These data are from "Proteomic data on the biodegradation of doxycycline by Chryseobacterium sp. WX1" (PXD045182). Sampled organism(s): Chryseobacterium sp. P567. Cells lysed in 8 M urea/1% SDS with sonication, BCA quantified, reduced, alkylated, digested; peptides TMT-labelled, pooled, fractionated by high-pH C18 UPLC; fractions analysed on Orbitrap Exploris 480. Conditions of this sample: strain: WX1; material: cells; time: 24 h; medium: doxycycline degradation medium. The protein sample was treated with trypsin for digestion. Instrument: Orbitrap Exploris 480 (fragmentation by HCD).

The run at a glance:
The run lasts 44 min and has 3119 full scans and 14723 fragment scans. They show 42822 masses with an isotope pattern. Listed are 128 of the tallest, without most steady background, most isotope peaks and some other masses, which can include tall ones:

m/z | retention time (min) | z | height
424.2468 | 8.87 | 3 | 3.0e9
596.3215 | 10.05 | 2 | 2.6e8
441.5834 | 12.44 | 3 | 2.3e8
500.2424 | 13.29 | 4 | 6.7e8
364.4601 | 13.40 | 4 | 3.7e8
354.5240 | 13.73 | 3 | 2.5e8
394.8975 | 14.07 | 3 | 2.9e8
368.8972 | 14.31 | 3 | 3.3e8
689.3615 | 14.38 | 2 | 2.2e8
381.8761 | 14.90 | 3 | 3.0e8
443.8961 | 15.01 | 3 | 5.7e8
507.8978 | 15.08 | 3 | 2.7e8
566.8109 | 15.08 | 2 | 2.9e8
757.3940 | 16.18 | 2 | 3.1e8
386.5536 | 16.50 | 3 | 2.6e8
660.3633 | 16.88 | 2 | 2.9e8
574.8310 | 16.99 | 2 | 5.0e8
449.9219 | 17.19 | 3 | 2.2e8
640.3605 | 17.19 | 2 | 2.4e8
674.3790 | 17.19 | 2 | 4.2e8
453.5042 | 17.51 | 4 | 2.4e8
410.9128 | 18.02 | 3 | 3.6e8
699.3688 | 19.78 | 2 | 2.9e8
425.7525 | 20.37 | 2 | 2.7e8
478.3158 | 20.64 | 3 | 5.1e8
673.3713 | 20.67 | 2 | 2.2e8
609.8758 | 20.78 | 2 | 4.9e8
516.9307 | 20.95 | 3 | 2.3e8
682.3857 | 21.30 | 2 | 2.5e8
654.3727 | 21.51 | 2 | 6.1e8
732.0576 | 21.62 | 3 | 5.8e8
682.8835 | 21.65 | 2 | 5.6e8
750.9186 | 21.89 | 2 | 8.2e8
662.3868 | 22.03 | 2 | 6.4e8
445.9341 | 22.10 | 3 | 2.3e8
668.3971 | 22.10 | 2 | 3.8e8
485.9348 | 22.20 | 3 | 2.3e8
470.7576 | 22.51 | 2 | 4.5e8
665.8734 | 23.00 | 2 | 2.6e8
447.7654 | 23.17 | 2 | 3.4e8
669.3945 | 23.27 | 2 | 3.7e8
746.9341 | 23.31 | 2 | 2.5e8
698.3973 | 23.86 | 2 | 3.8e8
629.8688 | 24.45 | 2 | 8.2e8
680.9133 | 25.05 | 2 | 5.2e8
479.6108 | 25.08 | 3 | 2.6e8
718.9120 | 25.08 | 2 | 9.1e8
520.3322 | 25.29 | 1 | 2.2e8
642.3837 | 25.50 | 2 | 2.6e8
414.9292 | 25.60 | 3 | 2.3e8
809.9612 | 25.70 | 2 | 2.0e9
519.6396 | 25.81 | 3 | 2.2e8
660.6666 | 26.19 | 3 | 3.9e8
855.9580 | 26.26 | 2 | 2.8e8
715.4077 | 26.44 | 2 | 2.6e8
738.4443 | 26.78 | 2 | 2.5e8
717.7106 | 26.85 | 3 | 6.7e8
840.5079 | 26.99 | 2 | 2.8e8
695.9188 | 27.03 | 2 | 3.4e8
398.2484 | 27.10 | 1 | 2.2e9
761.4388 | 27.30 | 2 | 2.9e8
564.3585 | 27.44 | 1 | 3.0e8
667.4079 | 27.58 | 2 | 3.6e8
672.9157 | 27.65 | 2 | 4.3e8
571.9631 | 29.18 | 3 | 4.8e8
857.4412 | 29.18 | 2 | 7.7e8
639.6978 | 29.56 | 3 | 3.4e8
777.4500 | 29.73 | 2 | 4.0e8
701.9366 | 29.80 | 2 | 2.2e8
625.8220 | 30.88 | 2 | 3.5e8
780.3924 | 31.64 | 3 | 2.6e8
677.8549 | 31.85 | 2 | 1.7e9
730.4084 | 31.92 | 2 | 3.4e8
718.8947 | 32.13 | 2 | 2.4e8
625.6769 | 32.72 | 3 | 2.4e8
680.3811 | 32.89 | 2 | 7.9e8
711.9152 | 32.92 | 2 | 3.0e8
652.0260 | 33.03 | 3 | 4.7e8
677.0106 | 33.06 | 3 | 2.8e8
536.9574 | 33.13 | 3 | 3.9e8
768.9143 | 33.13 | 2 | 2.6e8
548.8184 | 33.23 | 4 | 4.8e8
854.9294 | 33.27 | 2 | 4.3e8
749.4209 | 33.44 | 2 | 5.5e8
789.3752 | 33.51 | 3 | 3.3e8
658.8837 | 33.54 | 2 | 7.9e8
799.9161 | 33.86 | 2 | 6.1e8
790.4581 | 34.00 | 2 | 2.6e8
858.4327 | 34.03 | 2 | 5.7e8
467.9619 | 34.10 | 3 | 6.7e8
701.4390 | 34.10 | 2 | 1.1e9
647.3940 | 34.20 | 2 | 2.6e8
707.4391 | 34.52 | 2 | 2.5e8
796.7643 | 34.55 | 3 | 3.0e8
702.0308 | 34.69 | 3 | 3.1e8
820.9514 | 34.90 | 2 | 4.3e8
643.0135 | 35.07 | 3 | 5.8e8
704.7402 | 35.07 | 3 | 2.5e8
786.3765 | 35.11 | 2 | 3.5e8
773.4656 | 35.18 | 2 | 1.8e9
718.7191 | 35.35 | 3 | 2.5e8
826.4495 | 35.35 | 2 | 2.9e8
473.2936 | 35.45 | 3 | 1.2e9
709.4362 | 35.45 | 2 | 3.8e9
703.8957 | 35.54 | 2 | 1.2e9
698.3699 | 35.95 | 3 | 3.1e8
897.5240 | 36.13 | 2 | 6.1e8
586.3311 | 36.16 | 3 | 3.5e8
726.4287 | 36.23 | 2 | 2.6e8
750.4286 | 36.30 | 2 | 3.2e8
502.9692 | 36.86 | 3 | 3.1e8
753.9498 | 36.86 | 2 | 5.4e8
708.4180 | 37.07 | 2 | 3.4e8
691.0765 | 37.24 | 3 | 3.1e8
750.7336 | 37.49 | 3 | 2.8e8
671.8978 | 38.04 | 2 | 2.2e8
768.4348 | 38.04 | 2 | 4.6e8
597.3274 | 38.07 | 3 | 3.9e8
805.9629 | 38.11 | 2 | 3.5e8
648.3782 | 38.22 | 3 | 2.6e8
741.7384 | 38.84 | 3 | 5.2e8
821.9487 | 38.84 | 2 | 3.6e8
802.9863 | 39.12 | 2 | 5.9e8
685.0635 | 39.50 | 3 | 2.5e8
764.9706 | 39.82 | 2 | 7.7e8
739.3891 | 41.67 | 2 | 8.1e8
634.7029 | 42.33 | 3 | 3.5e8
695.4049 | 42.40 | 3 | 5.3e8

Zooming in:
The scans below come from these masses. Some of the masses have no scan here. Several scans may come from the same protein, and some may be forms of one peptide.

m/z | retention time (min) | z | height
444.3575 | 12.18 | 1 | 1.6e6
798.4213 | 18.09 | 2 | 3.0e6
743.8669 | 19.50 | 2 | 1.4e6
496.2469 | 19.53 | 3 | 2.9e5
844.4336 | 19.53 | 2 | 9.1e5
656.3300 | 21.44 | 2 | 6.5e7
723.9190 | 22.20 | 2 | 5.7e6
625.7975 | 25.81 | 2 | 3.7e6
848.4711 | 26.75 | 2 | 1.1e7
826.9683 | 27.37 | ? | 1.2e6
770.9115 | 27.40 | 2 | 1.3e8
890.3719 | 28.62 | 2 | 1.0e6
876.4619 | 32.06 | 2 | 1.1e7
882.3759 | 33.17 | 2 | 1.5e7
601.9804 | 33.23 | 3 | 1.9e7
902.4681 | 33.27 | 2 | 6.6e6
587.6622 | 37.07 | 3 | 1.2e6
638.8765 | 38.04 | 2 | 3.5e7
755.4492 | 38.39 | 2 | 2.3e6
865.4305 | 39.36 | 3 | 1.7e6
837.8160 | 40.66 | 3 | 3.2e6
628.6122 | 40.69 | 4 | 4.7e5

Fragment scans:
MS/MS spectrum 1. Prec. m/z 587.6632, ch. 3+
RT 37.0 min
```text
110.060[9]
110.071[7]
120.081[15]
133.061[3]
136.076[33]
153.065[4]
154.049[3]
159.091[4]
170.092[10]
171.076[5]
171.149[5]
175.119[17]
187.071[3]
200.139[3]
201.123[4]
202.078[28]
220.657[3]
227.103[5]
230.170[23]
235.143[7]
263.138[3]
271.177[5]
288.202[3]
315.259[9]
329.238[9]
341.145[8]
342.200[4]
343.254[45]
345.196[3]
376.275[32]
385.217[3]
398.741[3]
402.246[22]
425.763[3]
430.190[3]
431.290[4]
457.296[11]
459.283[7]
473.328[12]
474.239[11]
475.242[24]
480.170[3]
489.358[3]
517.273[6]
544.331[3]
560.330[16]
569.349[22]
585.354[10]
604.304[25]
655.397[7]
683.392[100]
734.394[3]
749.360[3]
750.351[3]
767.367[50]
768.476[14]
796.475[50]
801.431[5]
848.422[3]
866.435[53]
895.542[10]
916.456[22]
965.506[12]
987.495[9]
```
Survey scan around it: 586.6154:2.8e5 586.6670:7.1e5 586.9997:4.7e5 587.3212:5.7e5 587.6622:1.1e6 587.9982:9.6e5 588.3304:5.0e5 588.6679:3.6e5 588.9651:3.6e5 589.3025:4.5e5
What it could be: {"(+229.16)-IPENLVVYSDNIR": "very strong"}
Protein: histidine kinase (EU348_07435, A0A411DKY7, Chryseobacterium indologenes)
Fragment ions: 136.076 (Imm-Y); 175.119 (y1); 227.103 (internal PE); 230.170 (cleaved tag); 235.143 (internal VY-CO); 263.138 (internal VY); 271.177 (y2-NH3); 288.202 (y2); 315.259 (a1); 341.145 (internal PEN); 343.254 (b1); 385.217 (y3-NH3); 402.246 (y3); 430.190 (internal SDNI); 480.170 (internal YSDN); 517.273 (y4); 569.349 (b3); 604.304 (y5); 655.397 (a4); 683.392 (b4); 749.360 (y6-H2O); 767.367 (y6); 768.476 (a5); 796.475 (b5); 848.422 (y7-H2O); 866.435 (y7); 895.542 (b6); 965.506 (y8)

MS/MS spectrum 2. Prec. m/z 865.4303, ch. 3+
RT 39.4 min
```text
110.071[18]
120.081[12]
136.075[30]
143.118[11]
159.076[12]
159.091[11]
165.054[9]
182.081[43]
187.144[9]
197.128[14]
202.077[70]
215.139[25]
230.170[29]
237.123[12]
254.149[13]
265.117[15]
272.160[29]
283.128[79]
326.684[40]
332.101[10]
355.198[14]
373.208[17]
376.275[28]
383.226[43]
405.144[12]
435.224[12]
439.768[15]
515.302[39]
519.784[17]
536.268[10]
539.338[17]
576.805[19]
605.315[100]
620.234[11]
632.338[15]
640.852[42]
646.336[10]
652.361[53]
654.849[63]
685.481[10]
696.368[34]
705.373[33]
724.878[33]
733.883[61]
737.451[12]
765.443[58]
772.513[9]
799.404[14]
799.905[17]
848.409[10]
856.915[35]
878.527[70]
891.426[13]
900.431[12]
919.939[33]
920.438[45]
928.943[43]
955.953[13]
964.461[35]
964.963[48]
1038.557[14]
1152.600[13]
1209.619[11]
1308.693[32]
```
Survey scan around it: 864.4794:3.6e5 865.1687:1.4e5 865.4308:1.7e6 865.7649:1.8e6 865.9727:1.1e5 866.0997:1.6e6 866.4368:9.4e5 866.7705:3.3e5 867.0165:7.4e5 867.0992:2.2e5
What it could be: {"(+229.16)-IGDHLIC(+57.02)NGVTGMDSGAITGLTY": "very strong"}
Protein: NADH-quinone oxidoreductase subunit D (nuoD, A0A1Z3W852, Chryseobacterium indologenes)
Fragment ions: 110.071 (Imm-H); 136.075 (Imm-Y); 159.076 (internal TG); 182.081 (y1); 187.144 (internal IT-CO); 197.128 (internal IT-H2O); 215.139 (internal IT); 230.170 (cleaved tag); 254.149 (internal ITG-H2O); 265.117 (y2-H2O); 272.160 (internal ITG); 283.128 (y2); 326.684 (b4++); 332.101 (internal C(+57.02)NG); 373.208 (internal TGLT); 383.226 (b5++); 405.144 (internal TGMD); 435.224 (y4-H2O); 439.768 (b6++); 515.302 (b3); 519.784 (b7++); 536.268 (y5-H2O); 576.805 (b8++); 605.315 (b9++); 646.336 (b10-NH3++); 652.361 (b4); 654.849 (b10++); 696.368 (b11-H2O++); 705.373 (b11++); 724.878 (b12-H2O++); 733.883 (b12++); 737.451 (a5); 765.443 (b5); 799.404 (b13++); 799.905 (b13++ 13C); 848.409 (b14-NH3++); 856.915 (b14++); 878.527 (b6); 891.426 (b15-H2O++); 900.431 (b15++); 919.939 (b16-H2O++); 920.438 (b16-NH3++); 928.943 (b16++); 955.953 (b17-NH3++); 964.461 (b17++); 964.963 (b17++ 13C); 1038.557 (b7); 1152.600 (b8); 1209.619 (b9); 1308.693 (b10)

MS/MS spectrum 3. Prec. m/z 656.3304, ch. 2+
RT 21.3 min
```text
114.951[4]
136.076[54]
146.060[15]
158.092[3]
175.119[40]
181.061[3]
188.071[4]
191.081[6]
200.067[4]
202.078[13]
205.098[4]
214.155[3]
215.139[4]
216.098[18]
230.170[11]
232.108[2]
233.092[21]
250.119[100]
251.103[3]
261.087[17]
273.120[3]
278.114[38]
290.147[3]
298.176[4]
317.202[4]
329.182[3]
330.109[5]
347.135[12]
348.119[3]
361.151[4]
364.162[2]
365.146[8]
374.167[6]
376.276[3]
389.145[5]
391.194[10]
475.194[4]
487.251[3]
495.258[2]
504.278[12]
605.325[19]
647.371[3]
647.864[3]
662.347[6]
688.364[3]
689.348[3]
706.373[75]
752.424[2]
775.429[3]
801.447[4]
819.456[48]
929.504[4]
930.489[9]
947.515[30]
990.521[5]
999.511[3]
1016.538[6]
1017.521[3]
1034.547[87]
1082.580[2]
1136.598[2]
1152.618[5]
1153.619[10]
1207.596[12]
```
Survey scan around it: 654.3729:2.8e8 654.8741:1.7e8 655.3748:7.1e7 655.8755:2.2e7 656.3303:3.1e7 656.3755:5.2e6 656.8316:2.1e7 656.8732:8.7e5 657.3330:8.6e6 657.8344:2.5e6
What it could be: {"NYSQITTLTDR": "very strong"}
Protein: NADH-quinone oxidoreductase subunit D (nuoD, A0A1Z3W852, Chryseobacterium indologenes)
Fragment ions: 136.076 (Imm-Y); 158.092 (y1-NH3); 175.119 (y1); 215.139 (internal IT); 216.098 (internal SQ); 233.092 (internal YS-H2O); 250.119 (a2); 251.103 (internal YS); 261.087 (b2-NH3); 273.120 (y2-NH3); 278.114 (b2); 290.147 (y2); 329.182 (internal SQI); 347.135 (b3-H2O); 348.119 (b3-NH3); 365.146 (b3); 374.167 (y3-NH3); 391.194 (y3); 475.194 (b4-H2O); 487.251 (y4-NH3); 504.278 (y4); 605.325 (y5); 688.364 (y6-H2O); 689.348 (y6-NH3); 706.373 (y6); 801.447 (y7-H2O); 819.456 (y7); 929.504 (y8-H2O); 930.489 (y8-NH3); 947.515 (y8); 1016.538 (y9-H2O); 1017.521 (y9-NH3); 1034.547 (y9)

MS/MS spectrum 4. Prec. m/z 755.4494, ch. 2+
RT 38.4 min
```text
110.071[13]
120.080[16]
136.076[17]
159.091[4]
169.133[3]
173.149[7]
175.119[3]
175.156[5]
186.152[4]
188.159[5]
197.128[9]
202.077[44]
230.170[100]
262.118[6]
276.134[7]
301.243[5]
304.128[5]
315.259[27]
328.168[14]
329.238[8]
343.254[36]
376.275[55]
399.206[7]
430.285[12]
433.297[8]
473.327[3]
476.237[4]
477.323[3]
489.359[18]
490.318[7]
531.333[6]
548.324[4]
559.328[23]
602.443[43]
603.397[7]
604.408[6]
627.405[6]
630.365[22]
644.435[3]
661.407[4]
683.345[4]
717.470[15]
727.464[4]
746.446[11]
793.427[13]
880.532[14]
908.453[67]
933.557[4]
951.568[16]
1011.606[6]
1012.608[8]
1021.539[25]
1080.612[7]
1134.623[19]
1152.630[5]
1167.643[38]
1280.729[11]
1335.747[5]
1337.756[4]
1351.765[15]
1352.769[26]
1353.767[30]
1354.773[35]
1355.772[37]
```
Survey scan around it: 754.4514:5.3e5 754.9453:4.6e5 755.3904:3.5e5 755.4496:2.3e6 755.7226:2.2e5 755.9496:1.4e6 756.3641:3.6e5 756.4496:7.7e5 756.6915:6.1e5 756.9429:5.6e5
What it could be: {"(+229.16)-ISEAYDLLK(+229.16)": "very strong"}
Protein: 6-phosphogluconate dehydrogenase, decarboxylating (gndA, A0A411DHH8, Chryseobacterium indologenes)
Fragment ions: 136.076 (Imm-Y); 230.170 (cleaved tag); 315.259 (a1); 343.254 (b1); 376.275 (y1); 430.285 (b2); 489.359 (y2); 531.333 (a3); 559.328 (b3); 602.443 (y3); 630.365 (b4); 717.470 (y4); 746.446 (precursor-H2O++); 793.427 (b5); 880.532 (y5); 908.453 (b6); 933.557 (y6-H2O); 951.568 (y6); 1021.539 (b7); 1080.612 (y7); 1134.623 (b8); 1167.643 (y8)

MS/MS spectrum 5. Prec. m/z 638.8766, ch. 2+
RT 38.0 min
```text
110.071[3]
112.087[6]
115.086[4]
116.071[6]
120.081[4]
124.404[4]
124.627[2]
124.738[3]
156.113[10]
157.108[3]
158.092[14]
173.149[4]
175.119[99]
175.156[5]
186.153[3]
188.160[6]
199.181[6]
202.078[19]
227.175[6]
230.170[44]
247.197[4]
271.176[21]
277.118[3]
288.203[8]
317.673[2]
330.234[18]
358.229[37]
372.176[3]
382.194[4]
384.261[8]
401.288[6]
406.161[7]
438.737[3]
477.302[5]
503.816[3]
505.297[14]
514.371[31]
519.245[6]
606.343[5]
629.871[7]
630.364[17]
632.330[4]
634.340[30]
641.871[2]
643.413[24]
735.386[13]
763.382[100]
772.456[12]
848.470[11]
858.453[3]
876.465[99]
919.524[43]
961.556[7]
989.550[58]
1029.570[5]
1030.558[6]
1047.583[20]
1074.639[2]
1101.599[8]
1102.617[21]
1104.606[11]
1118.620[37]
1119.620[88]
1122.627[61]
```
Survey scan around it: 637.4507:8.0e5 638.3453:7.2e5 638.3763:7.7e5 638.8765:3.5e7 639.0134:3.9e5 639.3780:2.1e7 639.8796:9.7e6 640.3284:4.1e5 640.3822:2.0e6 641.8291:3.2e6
What it could be: {"(+229.16)-QFEELLLR": "very strong"}
Protein: DNA-binding response regulator (EG352_12355, A0A1Z3W4V5, Chryseobacterium indologenes)
Fragment ions: 112.087 (Imm-R-NH3); 120.081 (Imm-F); 157.108 (y1-H2O); 158.092 (y1-NH3); 175.119 (y1); 199.181 (internal LL-CO); 227.175 (internal LL); 230.170 (cleaved tag); 271.176 (y2-NH3); 277.118 (internal FE); 288.203 (y2); 330.234 (a1); 358.229 (b1); 372.176 (internal EEL); 384.261 (y3-NH3); 401.288 (y3); 406.161 (internal FEE); 477.302 (a2); 505.297 (b2); 514.371 (y4); 519.245 (internal FEEL); 606.343 (a3); 629.871 (precursor-H2O++); 630.364 (precursor-NH3++); 634.340 (b3); 643.413 (y5); 735.386 (a4); 763.382 (b4); 772.456 (y6); 848.470 (a5); 858.453 (b5-H2O); 876.465 (b5); 919.524 (y7); 961.556 (a6); 989.550 (b6)

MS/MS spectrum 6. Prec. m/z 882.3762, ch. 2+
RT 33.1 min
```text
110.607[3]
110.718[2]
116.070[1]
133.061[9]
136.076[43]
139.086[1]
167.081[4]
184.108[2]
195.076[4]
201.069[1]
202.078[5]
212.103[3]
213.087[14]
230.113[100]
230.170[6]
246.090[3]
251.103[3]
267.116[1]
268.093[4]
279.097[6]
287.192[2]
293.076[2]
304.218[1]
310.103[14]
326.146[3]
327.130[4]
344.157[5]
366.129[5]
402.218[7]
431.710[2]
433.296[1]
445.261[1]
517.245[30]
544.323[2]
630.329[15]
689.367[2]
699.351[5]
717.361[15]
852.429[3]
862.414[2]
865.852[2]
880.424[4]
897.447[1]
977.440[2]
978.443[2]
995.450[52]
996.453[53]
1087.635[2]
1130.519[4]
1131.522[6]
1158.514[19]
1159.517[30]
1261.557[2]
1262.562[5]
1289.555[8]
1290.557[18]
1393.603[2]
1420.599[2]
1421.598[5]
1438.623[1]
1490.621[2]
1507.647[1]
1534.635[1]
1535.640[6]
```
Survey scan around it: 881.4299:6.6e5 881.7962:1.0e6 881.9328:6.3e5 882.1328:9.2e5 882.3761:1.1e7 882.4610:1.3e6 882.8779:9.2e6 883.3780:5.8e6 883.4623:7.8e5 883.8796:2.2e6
What it could be: {"(+229.16)-GDDISYDYMMNPN": "very strong"}
Protein: Uncharacterized protein (EU348_16240, A0A411DQI2, Chryseobacterium indologenes)
Fragment ions: 133.061 (y1); 136.076 (Imm-Y); 212.103 (y2-H2O); 213.087 (y2-NH3); 230.113 (y2); 230.170 (cleaved tag); 246.090 (internal MN); 251.103 (internal SY); 279.097 (internal YD); 287.192 (b1); 326.146 (y3-H2O); 327.130 (y3-NH3); 344.157 (y3); 366.129 (internal SYD); 402.218 (b2); 517.245 (b3); 630.329 (b4); 689.367 (a5); 699.351 (b5-H2O); 717.361 (b5); 852.429 (a6); 862.414 (b6-H2O); 880.424 (b6); 977.440 (b7-H2O); 978.443 (b7-H2O 13C); 995.450 (b7); 996.453 (b7 13C); 1130.519 (a8); 1131.522 (a8 13C); 1158.514 (b8); 1261.557 (a9); 1289.555 (b9); 1420.599 (b10); 1534.635 (b11)

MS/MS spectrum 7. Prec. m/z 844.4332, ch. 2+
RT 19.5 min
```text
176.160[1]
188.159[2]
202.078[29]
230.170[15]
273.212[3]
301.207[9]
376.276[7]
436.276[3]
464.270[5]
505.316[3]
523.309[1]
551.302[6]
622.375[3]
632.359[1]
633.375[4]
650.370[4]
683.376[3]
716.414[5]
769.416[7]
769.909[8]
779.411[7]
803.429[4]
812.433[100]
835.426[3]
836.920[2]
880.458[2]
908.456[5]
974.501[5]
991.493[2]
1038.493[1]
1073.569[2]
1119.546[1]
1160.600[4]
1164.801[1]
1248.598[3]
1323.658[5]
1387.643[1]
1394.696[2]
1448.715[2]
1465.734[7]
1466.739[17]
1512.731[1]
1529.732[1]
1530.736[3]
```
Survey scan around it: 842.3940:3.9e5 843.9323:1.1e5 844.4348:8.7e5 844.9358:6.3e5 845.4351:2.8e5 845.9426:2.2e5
What it could be: {"(+229.16)-AYSVEEM(+15.99)QEK(+229.16)": "very strong"}
Protein: Uncharacterized protein (EU348_16240, A0A411DQI2, Chryseobacterium indologenes)
Fragment ions: 230.170 (cleaved tag); 273.212 (a1); 301.207 (b1); 376.276 (y1); 436.276 (a2); 464.270 (b2); 505.316 (y2); 523.309 (a3); 551.302 (b3); 622.375 (a4); 632.359 (b4-H2O); 633.375 (y3); 650.370 (b4); 716.414 (y4-CH4SO); 779.411 (b5); 812.433 (precursor-CH4SO++); 835.426 (precursor-H2O++); 880.458 (a6); 908.456 (b6); 974.501 (y6-CH4SO); 991.493 (b7-CH4SO); 1038.493 (y6); 1073.569 (y7-CH4SO); 1119.546 (y7-H2O); 1160.600 (y8-CH4SO); 1248.598 (b9-CH4SO); 1323.658 (y9-CH4SO)

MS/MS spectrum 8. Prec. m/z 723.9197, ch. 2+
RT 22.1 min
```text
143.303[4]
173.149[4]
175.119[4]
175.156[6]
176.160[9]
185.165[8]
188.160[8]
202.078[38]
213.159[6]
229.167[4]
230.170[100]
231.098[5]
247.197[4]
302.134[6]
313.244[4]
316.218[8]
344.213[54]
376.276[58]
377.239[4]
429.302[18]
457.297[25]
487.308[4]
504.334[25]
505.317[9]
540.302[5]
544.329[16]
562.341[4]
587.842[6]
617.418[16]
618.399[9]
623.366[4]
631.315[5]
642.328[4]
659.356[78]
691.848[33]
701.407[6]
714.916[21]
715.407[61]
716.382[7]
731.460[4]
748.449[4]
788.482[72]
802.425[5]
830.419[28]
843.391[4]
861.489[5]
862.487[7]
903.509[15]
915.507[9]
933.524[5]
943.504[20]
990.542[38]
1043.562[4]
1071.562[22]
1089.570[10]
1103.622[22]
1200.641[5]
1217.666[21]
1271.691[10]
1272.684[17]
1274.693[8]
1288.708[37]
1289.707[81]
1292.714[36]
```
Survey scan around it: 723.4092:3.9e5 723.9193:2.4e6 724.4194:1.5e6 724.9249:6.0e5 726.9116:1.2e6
What it could be: {"(+229.16)-NLSDGNLQK(+229.16)": "very strong"}
Protein: ABC transporter (AOB46_11065, A0A0N1KRY9, Chryseobacterium indologenes)
Fragment ions: 230.170 (cleaved tag); 316.218 (a1); 344.213 (b1); 376.276 (y1); 429.302 (a2); 457.297 (b2); 487.308 (y2-NH3); 504.334 (y2); 544.329 (b3); 617.418 (y3); 642.328 (b4-NH3); 659.356 (b4); 714.916 (precursor-H2O++); 715.407 (precursor-NH3++); 716.382 (b5); 731.460 (y4); 788.482 (y5); 802.425 (a6); 830.419 (b6); 903.509 (y6); 915.507 (a7); 943.504 (b7); 990.542 (y7); 1043.562 (a8); 1071.562 (b8); 1103.622 (y8)

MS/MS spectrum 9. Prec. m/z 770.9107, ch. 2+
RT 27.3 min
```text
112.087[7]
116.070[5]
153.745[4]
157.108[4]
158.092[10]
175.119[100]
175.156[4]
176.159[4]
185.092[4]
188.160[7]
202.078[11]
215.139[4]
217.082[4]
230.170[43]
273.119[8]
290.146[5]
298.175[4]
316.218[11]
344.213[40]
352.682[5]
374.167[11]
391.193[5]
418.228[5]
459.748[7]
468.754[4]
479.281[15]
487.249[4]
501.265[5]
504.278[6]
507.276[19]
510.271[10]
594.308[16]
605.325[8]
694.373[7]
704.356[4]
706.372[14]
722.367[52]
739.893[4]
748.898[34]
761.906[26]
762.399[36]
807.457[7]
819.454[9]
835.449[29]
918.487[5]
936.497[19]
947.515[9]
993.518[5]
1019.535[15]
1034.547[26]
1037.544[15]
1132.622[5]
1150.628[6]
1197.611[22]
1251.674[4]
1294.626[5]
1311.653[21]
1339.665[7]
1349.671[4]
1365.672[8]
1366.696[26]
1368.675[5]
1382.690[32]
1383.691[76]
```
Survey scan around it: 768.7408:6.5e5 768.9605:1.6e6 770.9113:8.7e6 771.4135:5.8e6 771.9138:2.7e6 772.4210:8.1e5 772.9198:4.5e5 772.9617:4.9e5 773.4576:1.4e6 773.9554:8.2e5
Compared with scan 3, the neutral mass is about 229.16 Da heavier. Shared peaks include scan 3's y2, y3, y4, y5, y6, y7, y8 and y9. Moved by the same mass: that scan's b2 to 507.276, b3 to 594.308.
What it could be: {"(+229.16)-NYSQITTLTDR": "very strong"}
Protein: NADH-quinone oxidoreductase subunit D (nuoD, A0A1Z3W852, Chryseobacterium indologenes)
Fragment ions: 112.087 (Imm-R-NH3); 157.108 (y1-H2O); 158.092 (y1-NH3); 175.119 (y1); 215.139 (internal IT); 217.082 (internal TD); 230.170 (cleaved tag); 273.119 (y2-NH3); 290.146 (y2); 316.218 (a1); 344.213 (b1); 374.167 (y3-NH3); 391.193 (y3); 479.281 (a2); 487.249 (y4-NH3); 504.278 (y4); 507.276 (b2); 594.308 (b3); 605.325 (y5); 694.373 (a4); 704.356 (b4-H2O); 706.372 (y6); 722.367 (b4); 761.906 (precursor-H2O++); 762.399 (precursor-NH3++); 807.457 (a5); 819.454 (y7); 835.449 (b5); 918.487 (b6-H2O); 936.497 (b6); 947.515 (y8); 1019.535 (b7-H2O); 1034.547 (y9); 1037.544 (b7); 1132.622 (b8-H2O); 1150.628 (b8); 1197.611 (y10); 1251.674 (b9); 1349.671 (b10-NH3); 1366.696 (b10)

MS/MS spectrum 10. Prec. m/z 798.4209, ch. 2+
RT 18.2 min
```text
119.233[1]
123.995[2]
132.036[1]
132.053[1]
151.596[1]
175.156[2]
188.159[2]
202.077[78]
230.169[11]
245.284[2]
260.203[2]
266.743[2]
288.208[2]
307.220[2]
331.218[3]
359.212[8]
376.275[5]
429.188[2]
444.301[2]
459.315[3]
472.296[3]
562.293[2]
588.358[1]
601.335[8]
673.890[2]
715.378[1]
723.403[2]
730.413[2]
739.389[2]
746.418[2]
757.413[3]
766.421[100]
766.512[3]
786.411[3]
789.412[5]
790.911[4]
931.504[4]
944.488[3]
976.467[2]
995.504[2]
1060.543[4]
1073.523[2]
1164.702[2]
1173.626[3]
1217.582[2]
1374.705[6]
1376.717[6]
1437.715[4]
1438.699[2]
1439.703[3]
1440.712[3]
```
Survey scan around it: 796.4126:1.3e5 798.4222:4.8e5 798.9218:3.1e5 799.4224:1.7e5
What it could be: {"(+229.16)-ELEGGAASEM(+15.99)K(+229.16)": "strong"}
Protein: 6-phosphogluconate dehydrogenase, decarboxylating (gndA, A0A411DHH8, Chryseobacterium indologenes)
Fragment ions: 230.169 (cleaved tag); 331.218 (a1); 359.212 (b1); 376.275 (y1); 444.301 (a2); 459.315 (y2-CH4SO); 472.296 (b2); 588.358 (y3-CH4SO); 601.335 (b3); 715.378 (b5); 739.389 (y4); 746.418 (y5-CH4SO); 766.421 (precursor-CH4SO++); 786.411 (b6); 789.412 (precursor-H2O++); 931.504 (y8-CH4SO); 944.488 (b8); 995.504 (y8); 1060.543 (y9-CH4SO); 1073.523 (b9); 1173.626 (y10-CH4SO)

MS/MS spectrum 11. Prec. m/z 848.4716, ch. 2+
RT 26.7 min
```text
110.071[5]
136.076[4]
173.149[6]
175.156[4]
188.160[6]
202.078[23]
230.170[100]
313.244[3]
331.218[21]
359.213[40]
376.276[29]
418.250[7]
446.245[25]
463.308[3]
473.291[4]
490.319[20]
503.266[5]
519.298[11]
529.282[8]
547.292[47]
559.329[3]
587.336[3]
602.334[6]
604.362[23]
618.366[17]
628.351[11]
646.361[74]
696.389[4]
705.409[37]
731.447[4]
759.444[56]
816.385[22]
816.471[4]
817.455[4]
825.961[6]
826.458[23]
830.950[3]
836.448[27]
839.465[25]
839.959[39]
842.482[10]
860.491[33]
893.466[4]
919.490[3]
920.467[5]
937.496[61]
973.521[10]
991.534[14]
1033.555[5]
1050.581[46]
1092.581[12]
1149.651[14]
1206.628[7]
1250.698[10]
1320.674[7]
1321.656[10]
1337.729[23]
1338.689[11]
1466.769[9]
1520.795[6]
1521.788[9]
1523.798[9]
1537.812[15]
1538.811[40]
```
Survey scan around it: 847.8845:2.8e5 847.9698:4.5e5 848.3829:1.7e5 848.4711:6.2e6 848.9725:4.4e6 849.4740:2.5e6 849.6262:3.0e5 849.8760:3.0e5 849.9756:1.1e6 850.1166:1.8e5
What it could be: {"(+229.16)-ESTVITMTNNK(+229.16)": "very strong"}
Protein: histidine kinase (EU348_07435, A0A411DKY7, Chryseobacterium indologenes)
Fragment ions: 230.170 (cleaved tag); 331.218 (a1); 359.213 (b1); 376.276 (y1); 418.250 (a2); 446.245 (b2); 473.291 (y2-NH3); 490.319 (y2); 519.298 (a3); 529.282 (b3-H2O); 547.292 (b3); 587.336 (y3-NH3); 604.362 (y3); 618.366 (a4); 628.351 (b4-H2O); 646.361 (b4); 705.409 (y4); 731.447 (a5); 759.444 (b5); 836.448 (y5); 839.465 (precursor-H2O++); 839.959 (precursor-NH3++); 842.482 (b6-H2O); 860.491 (b6); 919.490 (y6-H2O); 920.467 (y6-NH3); 937.496 (y6); 973.521 (b7-H2O); 991.534 (b7); 1033.555 (y7-NH3); 1050.581 (y7); 1092.581 (b8); 1149.651 (y8); 1206.628 (b9); 1250.698 (y9); 1320.674 (b10); 1337.729 (y10)

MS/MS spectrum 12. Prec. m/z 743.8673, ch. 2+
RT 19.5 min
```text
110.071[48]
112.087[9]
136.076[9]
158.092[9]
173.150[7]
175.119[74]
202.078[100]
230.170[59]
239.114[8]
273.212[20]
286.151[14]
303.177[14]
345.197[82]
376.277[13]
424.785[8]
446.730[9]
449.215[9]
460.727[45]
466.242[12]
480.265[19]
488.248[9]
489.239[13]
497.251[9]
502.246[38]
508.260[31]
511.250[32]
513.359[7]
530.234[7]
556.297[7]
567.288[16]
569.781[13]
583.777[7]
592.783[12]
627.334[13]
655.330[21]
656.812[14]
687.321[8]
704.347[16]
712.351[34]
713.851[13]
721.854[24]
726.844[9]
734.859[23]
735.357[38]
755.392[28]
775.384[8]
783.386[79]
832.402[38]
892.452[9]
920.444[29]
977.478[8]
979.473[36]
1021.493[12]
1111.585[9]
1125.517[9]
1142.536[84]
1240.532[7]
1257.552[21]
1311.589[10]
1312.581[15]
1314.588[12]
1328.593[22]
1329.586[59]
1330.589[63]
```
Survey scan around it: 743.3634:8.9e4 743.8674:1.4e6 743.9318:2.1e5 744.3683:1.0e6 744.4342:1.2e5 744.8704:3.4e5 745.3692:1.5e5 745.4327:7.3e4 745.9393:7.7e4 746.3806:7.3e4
What it could be: {"(+229.16)-DYFGAHTYQR": "very strong"}
Protein: 6-phosphogluconate dehydrogenase, decarboxylating (gndA, A0A411DHH8, Chryseobacterium indologenes)
Fragment ions: 110.071 (Imm-H); 112.087 (Imm-R-NH3); 136.076 (Imm-Y); 158.092 (y1-NH3); 175.119 (y1); 230.170 (cleaved tag); 239.114 (internal HT); 286.151 (y2-NH3); 303.177 (y2); 345.197 (b1); 449.215 (y3-NH3); 460.727 (b6++); 466.242 (y3); 480.265 (a2); 502.246 (b7-H2O++); 508.260 (b2); 511.250 (b7++); 530.234 (internal HTYQ); 567.288 (y4); 583.777 (b8-H2O++); 592.783 (b8++); 627.334 (a3); 655.330 (b3); 656.812 (b9++); 687.321 (y5-NH3); 704.347 (y5); 712.351 (b4); 734.859 (precursor-H2O++); 735.357 (precursor-NH3++); 755.392 (a5); 775.384 (y6); 783.386 (b5); 832.402 (y7); 892.452 (a6); 920.444 (b6); 979.473 (y8); 1021.493 (b7); 1125.517 (y9-NH3); 1142.536 (y9)

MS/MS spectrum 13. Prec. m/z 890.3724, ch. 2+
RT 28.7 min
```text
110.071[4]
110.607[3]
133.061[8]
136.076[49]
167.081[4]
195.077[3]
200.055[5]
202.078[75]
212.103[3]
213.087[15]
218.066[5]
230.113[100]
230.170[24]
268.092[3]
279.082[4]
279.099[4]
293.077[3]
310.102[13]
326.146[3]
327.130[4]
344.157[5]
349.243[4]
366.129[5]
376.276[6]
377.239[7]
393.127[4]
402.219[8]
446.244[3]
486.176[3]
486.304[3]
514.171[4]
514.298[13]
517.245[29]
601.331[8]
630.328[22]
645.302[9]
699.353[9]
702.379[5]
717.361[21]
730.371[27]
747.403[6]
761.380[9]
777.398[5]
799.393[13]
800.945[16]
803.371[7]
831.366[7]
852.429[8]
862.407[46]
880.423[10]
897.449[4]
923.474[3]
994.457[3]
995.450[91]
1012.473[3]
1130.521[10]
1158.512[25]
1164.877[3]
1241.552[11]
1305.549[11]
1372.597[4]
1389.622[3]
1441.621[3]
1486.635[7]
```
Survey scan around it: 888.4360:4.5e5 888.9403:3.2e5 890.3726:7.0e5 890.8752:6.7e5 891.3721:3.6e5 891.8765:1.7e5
Relative to scan 6, this peptide measures about 15.99 Da heavier. Recurring here: scan 6's b4, b5, b6, b7, b8, y1, y2 and y3. Shifted by that mass: scan 6's b9 to 1305.549.
What it could be: {"(+229.16)-GDDISYDYM(+15.99)MNPN": "strong"}
Protein: Uncharacterized protein (EU348_16240, A0A411DQI2, Chryseobacterium indologenes)
Fragment ions: 133.061 (y1); 136.076 (Imm-Y); 212.103 (y2-H2O); 213.087 (y2-NH3); 230.113 (y2); 230.170 (cleaved tag); 279.082 (internal M(+15.99)M); 279.099 (internal YD); 326.146 (y3-H2O); 327.130 (y3-NH3); 344.157 (y3); 366.129 (internal SYD); 393.127 (internal M(+15.99)MN); 402.219 (b2); 517.245 (b3); 630.328 (b4); 699.353 (b5-H2O); 717.361 (b5); 852.429 (a6); 862.407 (b6-H2O); 880.423 (b6); 995.450 (b7); 1130.521 (a8); 1158.512 (b8); 1241.552 (b9-CH4SO); 1305.549 (b9); 1372.597 (b10-CH4SO); 1486.635 (b11-CH4SO)

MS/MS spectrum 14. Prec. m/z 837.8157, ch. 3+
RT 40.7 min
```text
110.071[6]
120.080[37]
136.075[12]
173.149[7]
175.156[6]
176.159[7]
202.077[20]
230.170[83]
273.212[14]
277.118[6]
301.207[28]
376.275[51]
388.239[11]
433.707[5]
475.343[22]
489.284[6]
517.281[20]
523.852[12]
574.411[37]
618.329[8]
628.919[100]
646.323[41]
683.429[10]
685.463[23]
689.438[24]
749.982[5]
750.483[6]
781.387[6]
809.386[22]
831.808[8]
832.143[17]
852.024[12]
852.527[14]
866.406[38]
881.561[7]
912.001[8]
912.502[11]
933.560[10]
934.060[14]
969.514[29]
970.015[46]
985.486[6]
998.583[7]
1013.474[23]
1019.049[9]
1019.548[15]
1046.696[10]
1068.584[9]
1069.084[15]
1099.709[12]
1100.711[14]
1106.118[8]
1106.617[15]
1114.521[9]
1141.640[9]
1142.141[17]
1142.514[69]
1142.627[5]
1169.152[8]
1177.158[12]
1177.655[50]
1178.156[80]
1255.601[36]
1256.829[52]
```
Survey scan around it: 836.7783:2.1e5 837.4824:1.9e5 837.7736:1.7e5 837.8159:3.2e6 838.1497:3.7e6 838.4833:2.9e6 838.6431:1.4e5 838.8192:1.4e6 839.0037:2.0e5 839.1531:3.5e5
What it could be: {"(+229.16)-ASEEYGFEIPLK(+229.16)DVVK(+229.16)": "very strong"}
Protein: 6-phosphogluconate dehydrogenase, decarboxylating (gndA, A0A411DHH8, Chryseobacterium indologenes)
Fragment ions: 120.080 (Imm-F); 136.075 (Imm-Y); 230.170 (cleaved tag); 273.212 (a1); 277.118 (internal FE); 301.207 (b1); 376.275 (y1); 388.239 (b2); 475.343 (y2); 489.284 (a3); 517.281 (b3); 523.852 (y5++); 574.411 (y3); 618.329 (a4); 628.919 (y7++); 646.323 (b4); 683.429 (internal PLK(+229.16)D); 685.463 (y8++); 689.438 (y4); 749.982 (y9++); 750.483 (y9++ 13C); 781.387 (a5); 809.386 (b5); 831.808 (precursor-H2O+++); 832.143 (precursor-NH3+++); 852.024 (y11++); 852.527 (y11++ 13C); 866.406 (b6); 881.561 (internal PLK(+229.16)DVV); 912.001 (b12++); 912.502 (b12++ 13C); 933.560 (y12++); 934.060 (y12++ 13C); 969.514 (b13++); 970.015 (b13++ 13C); 985.486 (a7); 1013.474 (b7); 1019.049 (b14++); 1019.548 (b14++ 13C); 1046.696 (y5); 1068.584 (b15++); 1069.084 (b15++ 13C); 1106.118 (y15++); 1106.617 (y15++ 13C); 1114.521 (a8); 1142.514 (b8); 1255.601 (b9); 1256.829 (y7)

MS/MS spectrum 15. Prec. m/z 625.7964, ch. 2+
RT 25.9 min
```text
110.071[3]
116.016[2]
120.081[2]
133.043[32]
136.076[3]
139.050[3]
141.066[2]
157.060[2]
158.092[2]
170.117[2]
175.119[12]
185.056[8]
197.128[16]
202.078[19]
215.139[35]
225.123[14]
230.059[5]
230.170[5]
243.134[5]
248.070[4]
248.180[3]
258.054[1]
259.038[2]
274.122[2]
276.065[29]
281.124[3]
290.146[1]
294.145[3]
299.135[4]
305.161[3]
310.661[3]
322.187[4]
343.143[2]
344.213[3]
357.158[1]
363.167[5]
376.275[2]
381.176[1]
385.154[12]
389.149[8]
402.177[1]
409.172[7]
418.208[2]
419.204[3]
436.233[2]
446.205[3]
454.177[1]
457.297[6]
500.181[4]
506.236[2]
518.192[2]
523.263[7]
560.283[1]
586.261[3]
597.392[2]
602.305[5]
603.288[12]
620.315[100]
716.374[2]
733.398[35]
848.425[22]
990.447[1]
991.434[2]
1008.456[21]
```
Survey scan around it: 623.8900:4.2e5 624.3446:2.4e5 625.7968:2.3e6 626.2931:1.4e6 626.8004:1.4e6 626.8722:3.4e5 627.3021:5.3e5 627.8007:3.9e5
What it could be: {"ELC(+57.02)DLPSNFR": "very strong"}
Protein: Carbamoyl phosphate synthase small chain (carA, A0A411DL19, Chryseobacterium indologenes)
Fragment ions: 120.081 (Imm-F); 133.043 (Imm-C(cam)); 158.092 (y1-NH3); 175.119 (y1); 215.139 (a2); 225.123 (b2-H2O); 243.134 (b2); 248.070 (internal C(+57.02)D-CO); 274.122 (internal LC(+57.02)); 276.065 (internal C(+57.02)D); 281.124 (internal PSN-H2O); 299.135 (internal PSN); 305.161 (y2-NH3); 310.661 (y5++); 322.187 (y2); 385.154 (b3-H2O); 389.149 (internal LC(+57.02)D); 419.204 (y3-NH3); 436.233 (y3); 446.205 (internal PSNF); 500.181 (b4-H2O); 506.236 (y4-NH3); 518.192 (b4); 523.263 (y4); 602.305 (y5-H2O); 603.288 (y5-NH3); 620.315 (y5); 716.374 (y6-NH3); 733.398 (y6); 848.425 (y7); 990.447 (y8-H2O); 991.434 (y8-NH3); 1008.456 (y8)

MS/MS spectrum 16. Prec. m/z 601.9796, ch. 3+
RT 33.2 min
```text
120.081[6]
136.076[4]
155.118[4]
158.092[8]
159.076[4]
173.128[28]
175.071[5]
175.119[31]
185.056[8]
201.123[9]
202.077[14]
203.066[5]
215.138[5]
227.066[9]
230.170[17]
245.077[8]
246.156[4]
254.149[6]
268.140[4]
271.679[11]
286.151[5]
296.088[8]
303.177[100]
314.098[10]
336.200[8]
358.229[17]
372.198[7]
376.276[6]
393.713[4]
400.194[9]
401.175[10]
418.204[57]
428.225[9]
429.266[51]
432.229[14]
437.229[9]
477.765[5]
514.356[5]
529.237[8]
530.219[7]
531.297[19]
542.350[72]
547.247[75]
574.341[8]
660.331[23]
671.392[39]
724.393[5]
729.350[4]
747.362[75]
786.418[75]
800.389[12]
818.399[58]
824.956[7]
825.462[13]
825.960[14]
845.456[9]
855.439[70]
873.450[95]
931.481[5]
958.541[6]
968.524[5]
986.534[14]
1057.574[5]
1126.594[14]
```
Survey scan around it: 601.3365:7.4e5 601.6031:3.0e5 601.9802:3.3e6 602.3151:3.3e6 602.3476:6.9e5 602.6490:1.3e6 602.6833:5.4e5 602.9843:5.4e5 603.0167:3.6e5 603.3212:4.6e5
What it could be: {"(+229.16)-QALEDSLASIEN(+0.98)GAR": "very strong"}
Protein: Cystathionine gamma-synthase (EG352_09805, A0AAD0YTK4, Chryseobacterium indologenes)
Fragment ions: 158.092 (y1-NH3); 159.076 (internal AS); 173.128 (internal SL-CO); 175.071 (internal DS-CO); 175.119 (y1); 185.056 (internal DS-H2O); 201.123 (internal SL); 203.066 (internal DS); 227.066 (internal ED-H2O); 230.170 (cleaved tag); 245.077 (internal ED); 246.156 (y2); 286.151 (y3-NH3); 303.177 (y3); 358.229 (b1); 400.194 (y4-H2O); 401.175 (y4-NH3); 418.204 (y4); 429.266 (b2); 514.356 (a3); 529.237 (y5-H2O); 530.219 (y5-NH3); 542.350 (b3); 547.247 (y5); 660.331 (y6); 671.392 (b4); 729.350 (y7-H2O); 747.362 (y7); 786.418 (b5); 800.389 (y8-H2O); 818.399 (y8); 845.456 (a6); 855.439 (b6-H2O); 873.450 (b6); 931.481 (y9); 958.541 (a7); 968.524 (b7-H2O); 986.534 (b7); 1057.574 (b8); 1126.594 (b9-H2O)

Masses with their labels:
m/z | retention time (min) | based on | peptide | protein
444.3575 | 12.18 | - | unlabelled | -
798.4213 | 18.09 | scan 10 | (+229.16)-ELEGGAASEM(+15.99)K(+229.16) | gndA
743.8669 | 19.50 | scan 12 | (+229.16)-DYFGAHTYQR | gndA
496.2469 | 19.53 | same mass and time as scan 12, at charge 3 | (+229.16)-DYFGAHTYQR | gndA
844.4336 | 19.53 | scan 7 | (+229.16)-AYSVEEM(+15.99)QEK(+229.16) | Uncharacterized protein (A0A411DQI2)
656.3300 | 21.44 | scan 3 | NYSQITTLTDR | nuoD
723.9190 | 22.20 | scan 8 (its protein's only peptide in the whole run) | (+229.16)-NLSDGNLQK(+229.16) | ABC transporter (A0A0N1KRY9) (rests on one peptide)
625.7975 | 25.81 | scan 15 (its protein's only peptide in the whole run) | ELC(+57.02)DLPSNFR | carA (rests on one peptide)
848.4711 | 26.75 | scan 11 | (+229.16)-ESTVITMTNNK(+229.16) | histidine kinase (A0A411DKY7)
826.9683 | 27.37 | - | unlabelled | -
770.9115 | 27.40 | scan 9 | (+229.16)-NYSQITTLTDR | nuoD
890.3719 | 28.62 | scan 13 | (+229.16)-GDDISYDYM(+15.99)MNPN | Uncharacterized protein (A0A411DQI2)
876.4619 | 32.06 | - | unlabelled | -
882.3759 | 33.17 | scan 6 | (+229.16)-GDDISYDYMMNPN | Uncharacterized protein (A0A411DQI2)
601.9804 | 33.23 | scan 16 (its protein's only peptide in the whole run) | (+229.16)-QALEDSLASIEN(+0.98)GAR | Cystathionine gamma-synthase (A0AAD0YTK4) (rests on one peptide)
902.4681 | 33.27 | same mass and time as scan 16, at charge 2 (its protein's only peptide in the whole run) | (+229.16)-QALEDSLASIEN(+0.98)GAR | Cystathionine gamma-synthase (A0AAD0YTK4) (rests on one peptide)
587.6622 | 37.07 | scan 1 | (+229.16)-IPENLVVYSDNIR | histidine kinase (A0A411DKY7)
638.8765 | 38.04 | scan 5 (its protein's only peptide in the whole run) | (+229.16)-QFEELLLR | DNA-binding response regulator (A0A1Z3W4V5) (rests on one peptide)
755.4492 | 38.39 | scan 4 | (+229.16)-ISEAYDLLK(+229.16) | gndA
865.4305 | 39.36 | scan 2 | (+229.16)-IGDHLIC(+57.02)NGVTGMDSGAITGLTY | nuoD
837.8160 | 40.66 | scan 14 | (+229.16)-ASEEYGFEIPLK(+229.16)DVVK(+229.16) | gndA
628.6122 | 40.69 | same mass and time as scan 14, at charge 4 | (+229.16)-ASEEYGFEIPLK(+229.16)DVVK(+229.16) | gndA

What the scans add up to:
- Scans 1 and 11: 2 peptides of histidine kinase (EU348_07435, A0A411DKY7, Chryseobacterium indologenes). These scans cover residues 198-208 and 444-456 of its 577 residues.
- Scans 2, 3 and 9: 2 peptides of NADH-quinone oxidoreductase subunit D (nuoD, A0A1Z3W852, Chryseobacterium indologenes). These scans cover residues 72-82 and 124-146 of its 407 residues.
- Scans 4, 10, 12 and 14: 4 peptides of 6-phosphogluconate dehydrogenase, decarboxylating (gndA, A0A411DHH8, Chryseobacterium indologenes). These scans cover residues 41-51, 197-205, 344-359 and 447-456 of its 472 residues.
- Scans 6, 7 and 13: 2 peptides of Uncharacterized protein (EU348_16240, A0A411DQI2, Chryseobacterium indologenes). These scans cover residues 113-122 and 470-482 of its 584 residues.